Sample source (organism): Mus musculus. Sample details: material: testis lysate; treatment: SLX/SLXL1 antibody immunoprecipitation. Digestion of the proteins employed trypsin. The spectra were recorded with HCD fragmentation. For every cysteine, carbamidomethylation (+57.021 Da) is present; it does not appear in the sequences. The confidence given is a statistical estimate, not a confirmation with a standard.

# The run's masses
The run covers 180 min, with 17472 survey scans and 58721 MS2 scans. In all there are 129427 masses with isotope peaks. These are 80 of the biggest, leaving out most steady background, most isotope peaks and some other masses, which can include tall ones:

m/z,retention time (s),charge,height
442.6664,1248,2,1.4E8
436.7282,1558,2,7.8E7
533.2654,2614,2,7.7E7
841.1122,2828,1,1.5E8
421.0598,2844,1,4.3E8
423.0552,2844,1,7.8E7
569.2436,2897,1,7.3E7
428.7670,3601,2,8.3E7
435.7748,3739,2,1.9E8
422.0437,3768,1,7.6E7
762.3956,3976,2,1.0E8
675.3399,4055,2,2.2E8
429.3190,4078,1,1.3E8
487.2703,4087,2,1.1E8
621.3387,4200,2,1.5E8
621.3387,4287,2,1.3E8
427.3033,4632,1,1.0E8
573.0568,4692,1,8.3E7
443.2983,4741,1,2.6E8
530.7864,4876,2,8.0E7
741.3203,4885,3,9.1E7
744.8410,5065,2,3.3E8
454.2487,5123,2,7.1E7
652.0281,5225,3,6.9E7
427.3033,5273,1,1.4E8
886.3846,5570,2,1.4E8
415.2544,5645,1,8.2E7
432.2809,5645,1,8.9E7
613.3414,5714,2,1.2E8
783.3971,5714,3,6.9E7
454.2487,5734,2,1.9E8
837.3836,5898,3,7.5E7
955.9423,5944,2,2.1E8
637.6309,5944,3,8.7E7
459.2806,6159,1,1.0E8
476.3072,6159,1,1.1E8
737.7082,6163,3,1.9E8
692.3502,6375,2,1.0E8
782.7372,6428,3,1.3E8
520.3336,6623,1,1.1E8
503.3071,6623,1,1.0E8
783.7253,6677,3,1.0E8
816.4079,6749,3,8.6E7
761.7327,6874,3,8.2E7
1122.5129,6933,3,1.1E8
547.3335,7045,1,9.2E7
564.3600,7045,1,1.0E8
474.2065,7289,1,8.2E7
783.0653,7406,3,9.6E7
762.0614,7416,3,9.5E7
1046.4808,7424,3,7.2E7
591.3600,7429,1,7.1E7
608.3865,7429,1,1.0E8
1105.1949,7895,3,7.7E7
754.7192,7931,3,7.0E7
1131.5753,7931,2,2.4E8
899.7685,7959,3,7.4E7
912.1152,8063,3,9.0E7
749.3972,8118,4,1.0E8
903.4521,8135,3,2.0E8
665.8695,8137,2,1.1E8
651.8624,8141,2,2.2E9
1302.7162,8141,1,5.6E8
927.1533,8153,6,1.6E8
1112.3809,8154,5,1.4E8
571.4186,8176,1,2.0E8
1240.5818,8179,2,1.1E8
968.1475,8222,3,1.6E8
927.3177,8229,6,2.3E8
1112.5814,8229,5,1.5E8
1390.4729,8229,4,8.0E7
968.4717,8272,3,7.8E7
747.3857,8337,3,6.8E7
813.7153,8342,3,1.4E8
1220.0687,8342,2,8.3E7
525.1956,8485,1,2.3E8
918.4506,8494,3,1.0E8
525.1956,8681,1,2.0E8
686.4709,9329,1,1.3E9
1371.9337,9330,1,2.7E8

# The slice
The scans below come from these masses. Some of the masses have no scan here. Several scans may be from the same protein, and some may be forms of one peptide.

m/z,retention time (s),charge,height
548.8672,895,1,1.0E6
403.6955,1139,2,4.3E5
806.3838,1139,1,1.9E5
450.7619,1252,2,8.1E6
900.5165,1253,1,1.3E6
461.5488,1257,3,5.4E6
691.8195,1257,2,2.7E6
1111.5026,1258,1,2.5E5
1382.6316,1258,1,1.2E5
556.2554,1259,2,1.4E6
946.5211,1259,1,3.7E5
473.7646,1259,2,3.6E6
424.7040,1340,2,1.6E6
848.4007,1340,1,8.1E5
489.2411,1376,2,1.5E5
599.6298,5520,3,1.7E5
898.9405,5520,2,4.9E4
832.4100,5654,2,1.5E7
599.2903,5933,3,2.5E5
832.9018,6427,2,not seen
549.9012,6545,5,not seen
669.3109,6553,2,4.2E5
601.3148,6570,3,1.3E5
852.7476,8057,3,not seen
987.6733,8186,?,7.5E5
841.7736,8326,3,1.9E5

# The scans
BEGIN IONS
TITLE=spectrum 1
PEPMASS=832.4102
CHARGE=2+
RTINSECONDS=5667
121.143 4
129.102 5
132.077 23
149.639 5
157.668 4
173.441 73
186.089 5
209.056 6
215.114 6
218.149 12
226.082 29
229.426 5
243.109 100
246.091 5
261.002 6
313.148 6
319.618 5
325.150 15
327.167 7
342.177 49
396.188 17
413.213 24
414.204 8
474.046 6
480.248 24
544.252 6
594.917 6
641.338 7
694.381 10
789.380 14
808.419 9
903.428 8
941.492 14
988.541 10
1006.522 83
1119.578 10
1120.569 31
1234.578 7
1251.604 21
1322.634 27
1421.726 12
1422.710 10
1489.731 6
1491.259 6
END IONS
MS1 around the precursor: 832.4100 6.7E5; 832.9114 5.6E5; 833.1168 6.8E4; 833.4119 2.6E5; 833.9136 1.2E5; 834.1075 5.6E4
Fragment ions: 218.149 = y2, 480.248 = y4, 694.381 = y6, 808.419 = y7, 1006.522 = y9, 1120.569 = y10, 1251.604 = y11, 1322.634 = y12, 1421.726 = y13, 243.109 = b2, 342.177 = b3, 413.213 = b4, 544.252 = b5, 129.102 = y1-H2O, 1234.578 = y11-NH3, 226.082 = b2-NH3, 325.150 = b3-NH3, 396.188 = b4-NH3, 215.114 = a2, 246.091 = internal MN, 313.148 = internal NPT
Putative peptide: NQVAMNPTNTIFDAK (confident)
Protein: Heat shock-related 70 kDa protein 2 (Hspa2, P17156)

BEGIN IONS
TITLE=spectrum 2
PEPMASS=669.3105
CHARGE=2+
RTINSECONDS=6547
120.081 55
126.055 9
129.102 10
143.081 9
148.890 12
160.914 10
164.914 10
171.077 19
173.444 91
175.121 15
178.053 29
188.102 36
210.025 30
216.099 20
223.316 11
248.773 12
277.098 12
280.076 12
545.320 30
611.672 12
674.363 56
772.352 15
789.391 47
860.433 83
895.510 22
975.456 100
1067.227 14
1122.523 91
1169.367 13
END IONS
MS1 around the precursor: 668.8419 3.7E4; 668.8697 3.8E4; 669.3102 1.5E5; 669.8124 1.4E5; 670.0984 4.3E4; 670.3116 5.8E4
Fragment ions: 175.121 = y1, 545.320 = y4, 674.363 = y5, 789.391 = y6, 860.433 = y7, 975.456 = y8, 1122.523 = y9, 216.099 = b2, 188.102 = a2, 120.081 = imm(F)
Putative peptide: NTFDADELWAR (confident)
Protein: Unconventional prefoldin RPB5 interactor (Uri1, Q3TLD5)

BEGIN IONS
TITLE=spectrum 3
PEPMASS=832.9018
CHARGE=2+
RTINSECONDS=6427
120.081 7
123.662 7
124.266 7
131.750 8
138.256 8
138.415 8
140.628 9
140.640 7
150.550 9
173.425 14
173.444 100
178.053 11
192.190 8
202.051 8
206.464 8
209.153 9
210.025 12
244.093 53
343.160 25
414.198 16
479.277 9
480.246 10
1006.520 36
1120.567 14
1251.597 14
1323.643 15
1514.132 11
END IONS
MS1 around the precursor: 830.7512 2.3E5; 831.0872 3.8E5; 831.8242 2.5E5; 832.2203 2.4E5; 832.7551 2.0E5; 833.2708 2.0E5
Compared with scan 1, this peptide measures about 0.98 Da heavier. The peaks in common include that scan's y4, y9, y10 and y11. Shifted by that mass: that scan's b2 to 244.093, b3 to 343.160, b4 to 414.198.
Fragment ions: 480.246 = y4, 1006.520 = y9, 1120.567 = y10, 1251.597 = y11, 244.093 = b2, 343.160 = b3, 414.198 = b4, 120.081 = imm(F)
Putative peptide: N(deam)QVAMNPTNTIFDAK (leaning) or NQ(deam)VAMNPTNTIFDAK (doubtful)
The peaks do not settle the modification site.
Protein: Heat shock-related 70 kDa protein 2 (Hspa2, P17156)

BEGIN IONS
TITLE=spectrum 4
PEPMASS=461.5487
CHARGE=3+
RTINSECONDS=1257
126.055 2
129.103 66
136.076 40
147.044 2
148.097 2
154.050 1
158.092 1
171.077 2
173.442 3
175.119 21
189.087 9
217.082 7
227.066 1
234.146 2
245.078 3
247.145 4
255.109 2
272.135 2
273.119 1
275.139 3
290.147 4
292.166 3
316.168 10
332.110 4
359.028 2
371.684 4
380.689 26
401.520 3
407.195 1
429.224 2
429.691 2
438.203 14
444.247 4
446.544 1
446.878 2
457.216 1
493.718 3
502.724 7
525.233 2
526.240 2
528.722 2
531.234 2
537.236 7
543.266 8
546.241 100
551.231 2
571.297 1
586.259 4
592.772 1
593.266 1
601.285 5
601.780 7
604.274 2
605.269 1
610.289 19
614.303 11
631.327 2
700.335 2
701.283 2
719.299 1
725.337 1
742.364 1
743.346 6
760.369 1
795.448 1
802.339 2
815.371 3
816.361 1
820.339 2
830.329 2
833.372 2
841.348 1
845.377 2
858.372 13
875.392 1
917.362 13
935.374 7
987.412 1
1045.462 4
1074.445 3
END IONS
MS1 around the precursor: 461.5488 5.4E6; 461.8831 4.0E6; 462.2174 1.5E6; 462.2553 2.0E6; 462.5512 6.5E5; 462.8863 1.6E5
Fragment ions: 175.119 = y1, 290.147 = y2, 631.327 = y5, 316.168 = y5++, 760.369 = y6, 380.689 = y6++, 875.392 = y7, 438.203 = y7++, 502.724 = y8++, 546.241 = y9++, 610.289 = y10++, 407.195 = y10+++, 292.166 = b2, 158.092 = y1-NH3, 272.135 = y2-H2O, 273.119 = y2-NH3, 429.224 = y3-NH3, 543.266 = y4-NH3, 614.303 = y5-NH3, 742.364 = y6-H2O, 743.346 = y6-NH3, 371.684 = y6-H2O++, 858.372 = y7-NH3, 429.691 = y7-NH3++, 987.412 = y8-NH3, 493.718 = y8-H2O++, 1074.445 = y9-NH3, 537.236 = y9-H2O++, 601.285 = y10-H2O++, 601.780 = y10-NH3++, 275.139 = b2-NH3, 189.087 = internal SE-CO, 217.082 = internal SE, 227.066 = internal ED-H2O, 245.078 = internal ED, 332.110 = internal SED, 457.216 = internal ANRD, 136.076 = imm(Y)
Putative peptide: YKSEDEANRDR (confident)
Protein: Heat shock-related 70 kDa protein 2 (Hspa2, P17156)

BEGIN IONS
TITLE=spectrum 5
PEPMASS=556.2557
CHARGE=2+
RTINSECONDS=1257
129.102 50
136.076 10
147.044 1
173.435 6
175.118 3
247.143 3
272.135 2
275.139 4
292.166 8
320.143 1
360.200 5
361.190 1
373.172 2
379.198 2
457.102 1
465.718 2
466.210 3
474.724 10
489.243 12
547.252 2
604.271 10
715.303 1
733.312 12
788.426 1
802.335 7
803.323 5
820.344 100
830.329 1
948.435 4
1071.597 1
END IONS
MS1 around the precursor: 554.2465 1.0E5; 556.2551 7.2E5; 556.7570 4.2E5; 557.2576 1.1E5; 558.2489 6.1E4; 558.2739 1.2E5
Relative to scan 4, this peptide measures about 271.13 Da lighter. Recurring here: scan 4's b2 and y1. Moved by the same mass, divided by the ion's charge: that scan's y5 to 360.200 (y3 here), y6 to 489.243 (y4 here), y7 to 604.271 (y5 here), y10++ to 474.724 (y8++ here).
Fragment ions: 175.118 = y1, 360.200 = y3, 489.243 = y4, 604.271 = y5, 733.312 = y6, 820.344 = y7, 948.435 = y8, 474.724 = y8++, 292.166 = b2, 379.198 = b3, 272.135 = y2-NH3, 715.303 = y6-H2O, 802.335 = y7-H2O, 803.323 = y7-NH3, 465.718 = y8-H2O++, 466.210 = y8-NH3++, 275.139 = b2-NH3, 361.190 = b3-H2O, 547.252 = prec-H2O++, 136.076 = imm(Y)
Putative peptide: YKSEDEANR (confident)
Protein: Heat shock-related 70 kDa protein 2 (Hspa2, P17156)

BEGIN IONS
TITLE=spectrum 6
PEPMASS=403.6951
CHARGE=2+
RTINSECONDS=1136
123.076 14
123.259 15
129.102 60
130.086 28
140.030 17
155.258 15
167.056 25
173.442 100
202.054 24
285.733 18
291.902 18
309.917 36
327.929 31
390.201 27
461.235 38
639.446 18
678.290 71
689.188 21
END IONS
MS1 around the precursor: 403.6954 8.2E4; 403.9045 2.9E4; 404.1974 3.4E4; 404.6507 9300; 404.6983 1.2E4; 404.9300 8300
Fragment ions: 390.201 = y4, 461.235 = y5, 678.290 = y7, 129.102 = y1-H2O, 130.086 = y1-NH3
Putative peptide: KGCAGGEK (fairly confident)
Protein: Heat shock-related 70 kDa protein 2 (Hspa2, P17156)

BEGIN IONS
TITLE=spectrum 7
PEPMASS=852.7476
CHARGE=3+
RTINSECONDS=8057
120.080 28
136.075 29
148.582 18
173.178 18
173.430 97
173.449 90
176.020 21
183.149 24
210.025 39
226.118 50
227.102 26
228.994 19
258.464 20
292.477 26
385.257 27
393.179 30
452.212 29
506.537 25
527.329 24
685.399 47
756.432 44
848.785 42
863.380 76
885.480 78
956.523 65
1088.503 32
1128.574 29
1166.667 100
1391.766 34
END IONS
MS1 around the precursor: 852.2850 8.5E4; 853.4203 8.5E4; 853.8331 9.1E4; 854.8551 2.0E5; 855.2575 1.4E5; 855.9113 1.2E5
Fragment ions: 385.257 = y3, 527.329 = y5, 685.399 = y7, 756.432 = y8, 885.480 = y9, 956.523 = y10, 1166.667 = y12, 1391.766 = y14, 452.212 = internal PEPQ
Putative peptide: (ac)-MEPPSEPEPEPQPLAEASAAAPLR (fairly confident)
Protein: Unconventional prefoldin RPB5 interactor (Uri1, Q3TLD5)

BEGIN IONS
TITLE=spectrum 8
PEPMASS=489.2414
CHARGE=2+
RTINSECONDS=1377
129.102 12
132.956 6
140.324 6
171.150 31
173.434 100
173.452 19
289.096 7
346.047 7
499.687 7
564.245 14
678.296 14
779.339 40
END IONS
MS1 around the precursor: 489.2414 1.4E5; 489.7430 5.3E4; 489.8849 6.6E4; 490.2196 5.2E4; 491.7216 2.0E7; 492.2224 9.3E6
Fragment ions: 564.245 = y4, 678.296 = y5, 779.339 = y6, 129.102 = y1-H2O, 171.150 = a2
Putative peptide: VVTNCQEK (fairly confident)
Protein: Unconventional prefoldin RPB5 interactor (Uri1, Q3TLD5)

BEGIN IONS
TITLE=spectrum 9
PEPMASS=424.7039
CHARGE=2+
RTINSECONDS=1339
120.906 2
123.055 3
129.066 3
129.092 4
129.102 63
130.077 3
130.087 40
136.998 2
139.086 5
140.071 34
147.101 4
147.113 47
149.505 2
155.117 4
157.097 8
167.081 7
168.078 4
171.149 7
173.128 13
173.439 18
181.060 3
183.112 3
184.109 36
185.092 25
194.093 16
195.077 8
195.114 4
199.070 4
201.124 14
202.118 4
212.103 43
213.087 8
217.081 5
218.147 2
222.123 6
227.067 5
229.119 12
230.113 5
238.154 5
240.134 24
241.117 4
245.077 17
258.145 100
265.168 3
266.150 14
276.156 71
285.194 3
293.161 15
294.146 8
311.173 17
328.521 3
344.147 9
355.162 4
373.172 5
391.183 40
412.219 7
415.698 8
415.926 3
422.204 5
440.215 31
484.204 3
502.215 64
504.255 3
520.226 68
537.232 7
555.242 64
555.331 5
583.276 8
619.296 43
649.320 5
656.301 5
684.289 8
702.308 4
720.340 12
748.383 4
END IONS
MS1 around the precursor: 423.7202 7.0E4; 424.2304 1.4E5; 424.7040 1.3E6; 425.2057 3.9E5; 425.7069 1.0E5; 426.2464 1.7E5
Fragment ions: 147.113 = y1, 276.156 = y2, 391.183 = y3, 520.226 = y4, 619.296 = y5, 720.340 = y6, 230.113 = b2, 129.102 = y1-H2O, 130.087 = y1-NH3, 258.145 = y2-H2O, 373.172 = y3-H2O, 502.215 = y4-H2O, 212.103 = b2-H2O, 213.087 = b2-NH3, 311.173 = b3-H2O, 440.215 = b4-H2O, 555.242 = b5-H2O, 684.289 = b6-H2O, 202.118 = a2, 415.698 = prec-H2O++, 173.128 = internal TV-CO, 183.112 = internal TV-H2O, 201.124 = internal TV, 217.081 = internal ED-CO, 227.067 = internal ED-H2O, 229.119 = internal VE, 245.077 = internal ED, 344.147 = internal VED
Putative peptide: QTVEDEK (confident)
Protein: Heat shock-related 70 kDa protein 2 (Hspa2, P17156)

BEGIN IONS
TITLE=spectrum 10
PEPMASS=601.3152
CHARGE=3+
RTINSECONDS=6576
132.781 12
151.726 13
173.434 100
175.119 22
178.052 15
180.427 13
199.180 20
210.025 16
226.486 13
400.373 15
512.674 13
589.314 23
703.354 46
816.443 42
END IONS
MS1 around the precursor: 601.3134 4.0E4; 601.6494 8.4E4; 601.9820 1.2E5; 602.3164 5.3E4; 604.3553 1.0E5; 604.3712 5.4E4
Fragment ions: 175.119 = y1, 589.314 = y4, 703.354 = y5, 816.443 = y6, 199.180 = a2
Putative peptide: ILDKCQEVINWLDR (fairly confident)
Protein: Heat shock-related 70 kDa protein 2 (Hspa2, P17156)

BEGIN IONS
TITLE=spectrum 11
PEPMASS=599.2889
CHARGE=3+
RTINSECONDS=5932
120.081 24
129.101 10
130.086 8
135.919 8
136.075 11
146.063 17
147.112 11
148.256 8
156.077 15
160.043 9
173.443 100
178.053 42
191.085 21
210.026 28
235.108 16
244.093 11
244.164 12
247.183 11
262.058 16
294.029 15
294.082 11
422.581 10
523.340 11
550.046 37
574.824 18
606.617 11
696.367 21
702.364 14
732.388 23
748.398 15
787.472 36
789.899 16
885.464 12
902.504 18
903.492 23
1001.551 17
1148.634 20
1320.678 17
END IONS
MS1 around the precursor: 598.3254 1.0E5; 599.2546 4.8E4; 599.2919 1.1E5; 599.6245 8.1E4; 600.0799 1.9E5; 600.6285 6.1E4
Fragment ions: 147.112 = y1, 787.472 = y6, 902.504 = y7, 1001.551 = y8, 1148.634 = y9, 574.824 = y9++, 1320.678 = y11, 696.367 = y12++, 129.101 = y1-H2O, 130.086 = y1-NH3, 885.464 = y7-NH3, 191.085 = a2, 244.093 = internal AGD, 120.081 = imm(F)
Putative peptide: MSDAAGDFVDIREEIK (fairly confident)
Protein: Unconventional prefoldin RPB5 interactor (Uri1, Q3TLD5)

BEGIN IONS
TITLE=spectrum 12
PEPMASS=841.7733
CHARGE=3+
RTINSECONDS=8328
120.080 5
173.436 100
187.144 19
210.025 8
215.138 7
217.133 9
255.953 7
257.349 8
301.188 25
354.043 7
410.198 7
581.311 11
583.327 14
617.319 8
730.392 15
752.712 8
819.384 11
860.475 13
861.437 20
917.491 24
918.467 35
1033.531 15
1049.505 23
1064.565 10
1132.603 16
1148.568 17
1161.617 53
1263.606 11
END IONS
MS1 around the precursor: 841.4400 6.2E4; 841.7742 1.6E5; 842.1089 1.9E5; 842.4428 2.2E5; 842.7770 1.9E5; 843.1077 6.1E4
Fragment ions: 301.188 = y3, 860.475 = y8, 917.491 = y9, 1064.565 = y10, 1161.617 = y11, 581.311 = y11++, 215.138 = b2, 1033.531 = b9, 1132.603 = b10, 1263.606 = b11, 730.392 = b13++, 187.144 = a2, 583.327 = internal PFGPLA, 120.080 = imm(F)
Putative peptide: TLPDKLSYDVMVPFGPLAFMPGK (fairly confident)
Protein: Unconventional prefoldin RPB5 interactor (Uri1, Q3TLD5)

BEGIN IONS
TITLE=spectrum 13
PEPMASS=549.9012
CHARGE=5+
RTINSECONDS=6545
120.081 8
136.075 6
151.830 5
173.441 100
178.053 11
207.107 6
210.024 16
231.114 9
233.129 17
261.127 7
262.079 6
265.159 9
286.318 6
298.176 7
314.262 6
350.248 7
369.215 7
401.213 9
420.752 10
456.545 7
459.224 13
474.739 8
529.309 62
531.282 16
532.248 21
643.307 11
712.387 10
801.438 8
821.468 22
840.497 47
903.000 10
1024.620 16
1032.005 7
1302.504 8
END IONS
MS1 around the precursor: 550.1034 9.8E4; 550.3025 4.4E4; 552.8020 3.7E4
Fragment ions: 529.309 = y4, 265.159 = y4++, 840.497 = y7, 420.752 = y7++, 1024.620 = y9, 459.224 = b4-H2O, 643.307 = b6-H2O, 298.176 = internal LSP, 369.215 = internal PSLA, 120.081 = imm(F), 136.075 = imm(Y)
Putative peptide: EFLSPSLAPYSAIAHHALPTIPERK (tentative)
Protein: Unconventional prefoldin RPB5 interactor (Uri1, Q3TLD5), if the peptide is right

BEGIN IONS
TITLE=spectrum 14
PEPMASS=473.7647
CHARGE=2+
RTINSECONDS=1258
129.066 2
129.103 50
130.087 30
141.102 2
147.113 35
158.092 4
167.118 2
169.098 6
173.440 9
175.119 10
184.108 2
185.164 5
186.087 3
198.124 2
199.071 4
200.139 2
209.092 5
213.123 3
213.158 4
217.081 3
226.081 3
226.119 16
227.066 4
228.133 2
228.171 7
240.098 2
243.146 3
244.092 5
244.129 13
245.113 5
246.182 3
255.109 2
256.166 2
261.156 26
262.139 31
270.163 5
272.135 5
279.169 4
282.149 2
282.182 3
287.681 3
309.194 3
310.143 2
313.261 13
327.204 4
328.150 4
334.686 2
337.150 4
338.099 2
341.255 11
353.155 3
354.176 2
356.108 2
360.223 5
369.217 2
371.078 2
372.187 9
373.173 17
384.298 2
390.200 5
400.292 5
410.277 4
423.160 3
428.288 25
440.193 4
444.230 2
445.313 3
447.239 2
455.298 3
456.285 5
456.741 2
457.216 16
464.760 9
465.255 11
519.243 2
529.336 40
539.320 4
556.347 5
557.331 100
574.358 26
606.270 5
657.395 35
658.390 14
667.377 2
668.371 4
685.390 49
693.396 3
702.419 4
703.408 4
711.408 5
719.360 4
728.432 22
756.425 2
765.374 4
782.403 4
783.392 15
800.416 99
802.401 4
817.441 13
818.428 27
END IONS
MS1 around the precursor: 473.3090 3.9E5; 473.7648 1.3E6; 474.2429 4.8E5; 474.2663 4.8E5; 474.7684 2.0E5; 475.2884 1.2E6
Fragment ions: 147.113 = y1, 262.139 = y2, 390.200 = y3, 519.243 = y4, 606.270 = y5, 719.360 = y6, 228.171 = b2, 341.255 = b3, 428.288 = b4, 557.331 = b5, 279.169 = b5++, 685.390 = b6, 800.416 = b7, 129.103 = y1-H2O, 130.087 = y1-NH3, 244.129 = y2-H2O, 245.113 = y2-NH3, 372.187 = y3-H2O, 373.173 = y3-NH3, 410.277 = b4-H2O, 539.320 = b5-H2O, 270.163 = b5-H2O++, 667.377 = b6-H2O, 334.686 = b6-NH3++, 782.403 = b7-H2O, 783.392 = b7-NH3, 313.261 = a3, 400.292 = a4, 529.336 = a5, 657.395 = a6, 464.760 = prec-H2O++, 465.255 = prec-NH3++, 199.071 = internal SE-H2O, 217.081 = internal SE, 244.092 = internal QD
Putative peptide: GK(me3)ISEQDK (fairly confident)
Protein: Heat shock-related 70 kDa protein 2 (Hspa2, P17156)

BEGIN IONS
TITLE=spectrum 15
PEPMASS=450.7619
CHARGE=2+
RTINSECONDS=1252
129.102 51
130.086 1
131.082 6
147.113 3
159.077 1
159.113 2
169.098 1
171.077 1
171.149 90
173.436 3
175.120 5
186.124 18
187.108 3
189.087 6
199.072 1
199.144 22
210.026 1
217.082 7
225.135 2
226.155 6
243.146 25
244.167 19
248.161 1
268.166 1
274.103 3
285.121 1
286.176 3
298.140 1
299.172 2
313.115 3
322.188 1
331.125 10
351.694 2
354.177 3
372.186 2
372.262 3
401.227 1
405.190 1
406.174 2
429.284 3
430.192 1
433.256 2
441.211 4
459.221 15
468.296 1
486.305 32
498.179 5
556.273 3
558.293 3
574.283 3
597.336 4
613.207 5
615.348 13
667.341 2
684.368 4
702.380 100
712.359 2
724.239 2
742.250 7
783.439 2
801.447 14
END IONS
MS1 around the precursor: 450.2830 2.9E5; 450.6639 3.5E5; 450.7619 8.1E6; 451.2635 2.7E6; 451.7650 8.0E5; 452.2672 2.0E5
Fragment ions: 147.113 = y1, 244.167 = y2, 372.262 = y3, 429.284 = y4, 486.305 = y5, 615.348 = y6, 702.380 = y7, 351.694 = y7++, 801.447 = y8, 401.227 = y8++, 199.144 = b2, 286.176 = b3, 129.102 = y1-H2O, 130.086 = y1-NH3, 226.155 = y2-H2O, 597.336 = y6-H2O, 299.172 = y6-H2O++, 684.368 = y7-H2O, 783.439 = y8-H2O, 268.166 = b3-H2O, 171.149 = a2, 159.113 = internal VS-CO, 169.098 = internal VS-H2O, 186.124 = internal GK, 187.108 = internal VS, 189.087 = internal SE-CO, 199.072 = internal SE-H2O, 217.082 = internal SE, 243.146 = internal GGK, 274.103 = internal SEG, 331.125 = internal SEGG, 372.186 = internal EGGK
Putative peptide: VVSEGGKPK (confident)
Protein: Heat shock-related 70 kDa protein 2 (Hspa2, P17156)

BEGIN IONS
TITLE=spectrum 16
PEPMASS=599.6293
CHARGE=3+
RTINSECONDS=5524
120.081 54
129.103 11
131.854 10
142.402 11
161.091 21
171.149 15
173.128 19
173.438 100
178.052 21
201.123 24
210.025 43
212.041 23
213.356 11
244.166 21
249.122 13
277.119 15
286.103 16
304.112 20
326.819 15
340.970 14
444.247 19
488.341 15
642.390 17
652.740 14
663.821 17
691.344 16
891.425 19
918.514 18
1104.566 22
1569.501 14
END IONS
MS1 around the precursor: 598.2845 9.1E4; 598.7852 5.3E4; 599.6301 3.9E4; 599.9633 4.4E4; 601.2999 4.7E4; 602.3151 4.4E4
Fragment ions: 244.166 = y2, 642.390 = y6, 918.514 = y8, 1104.566 = y10, 304.112 = b3, 129.103 = y1-H2O, 286.103 = b3-H2O, 161.091 = a2, 120.081 = imm(F)
Putative peptide: TSDIFEADFENGVKPK (fairly confident)
Protein: Unconventional prefoldin RPB5 interactor (Uri1, Q3TLD5)

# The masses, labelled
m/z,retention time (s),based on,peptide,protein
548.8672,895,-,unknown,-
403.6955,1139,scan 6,KGCAGGEK,Hspa2
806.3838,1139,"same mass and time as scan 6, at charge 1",KGCAGGEK,Hspa2
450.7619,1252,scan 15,VVSEGGKPK,Hspa2
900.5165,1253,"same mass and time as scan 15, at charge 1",VVSEGGKPK,Hspa2
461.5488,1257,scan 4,YKSEDEANRDR,Hspa2
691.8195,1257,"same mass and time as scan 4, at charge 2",YKSEDEANRDR,Hspa2
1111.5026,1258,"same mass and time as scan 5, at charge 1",YKSEDEANR,Hspa2
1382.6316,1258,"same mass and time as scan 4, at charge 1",YKSEDEANRDR,Hspa2
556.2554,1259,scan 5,YKSEDEANR,Hspa2
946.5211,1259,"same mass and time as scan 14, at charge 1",GK(me3)ISEQDK,Hspa2
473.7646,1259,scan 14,GK(me3)ISEQDK,Hspa2
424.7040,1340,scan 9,QTVEDEK,Hspa2
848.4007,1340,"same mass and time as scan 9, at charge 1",QTVEDEK,Hspa2
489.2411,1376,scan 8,VVTNCQEK,Uri1
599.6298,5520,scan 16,TSDIFEADFENGVKPK,Uri1
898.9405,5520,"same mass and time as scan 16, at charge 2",TSDIFEADFENGVKPK,Uri1
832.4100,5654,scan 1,NQVAMNPTNTIFDAK,Hspa2
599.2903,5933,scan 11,MSDAAGDFVDIREEIK,Uri1
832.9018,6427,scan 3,N(deam)QVAMNPTNTIFDAK (site uncertain),Hspa2
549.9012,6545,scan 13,EFLSPSLAPYSAIAHHALPTIPERK (uncertain),"Uri1, if the peptide is right"
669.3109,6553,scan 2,NTFDADELWAR,Uri1
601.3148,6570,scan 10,ILDKCQEVINWLDR,Hspa2
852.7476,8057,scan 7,(ac)-MEPPSEPEPEPQPLAEASAAAPLR,Uri1
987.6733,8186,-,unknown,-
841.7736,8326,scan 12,TLPDKLSYDVMVPFGPLAFMPGK,Uri1

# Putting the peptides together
- Scans 1, 3, 4, 5, 6, 9, 10, 14 and 15: 8 peptides of Heat shock-related 70 kDa protein 2 (Hspa2, P17156). These scans cover residues 58-72, 95-103, 189-196, 528-538, 554-560, 563-570 and 573-586 of its 633 residues.
- Scans 2, 7, 8, 11, 12 and 16: 6 peptides of Unconventional prefoldin RPB5 interactor (Uri1, Q3TLD5). These scans cover residues 1-24, 38-45, 65-87, 149-164 and 185-211 of its 531 residues. Scan 13 may belong here too.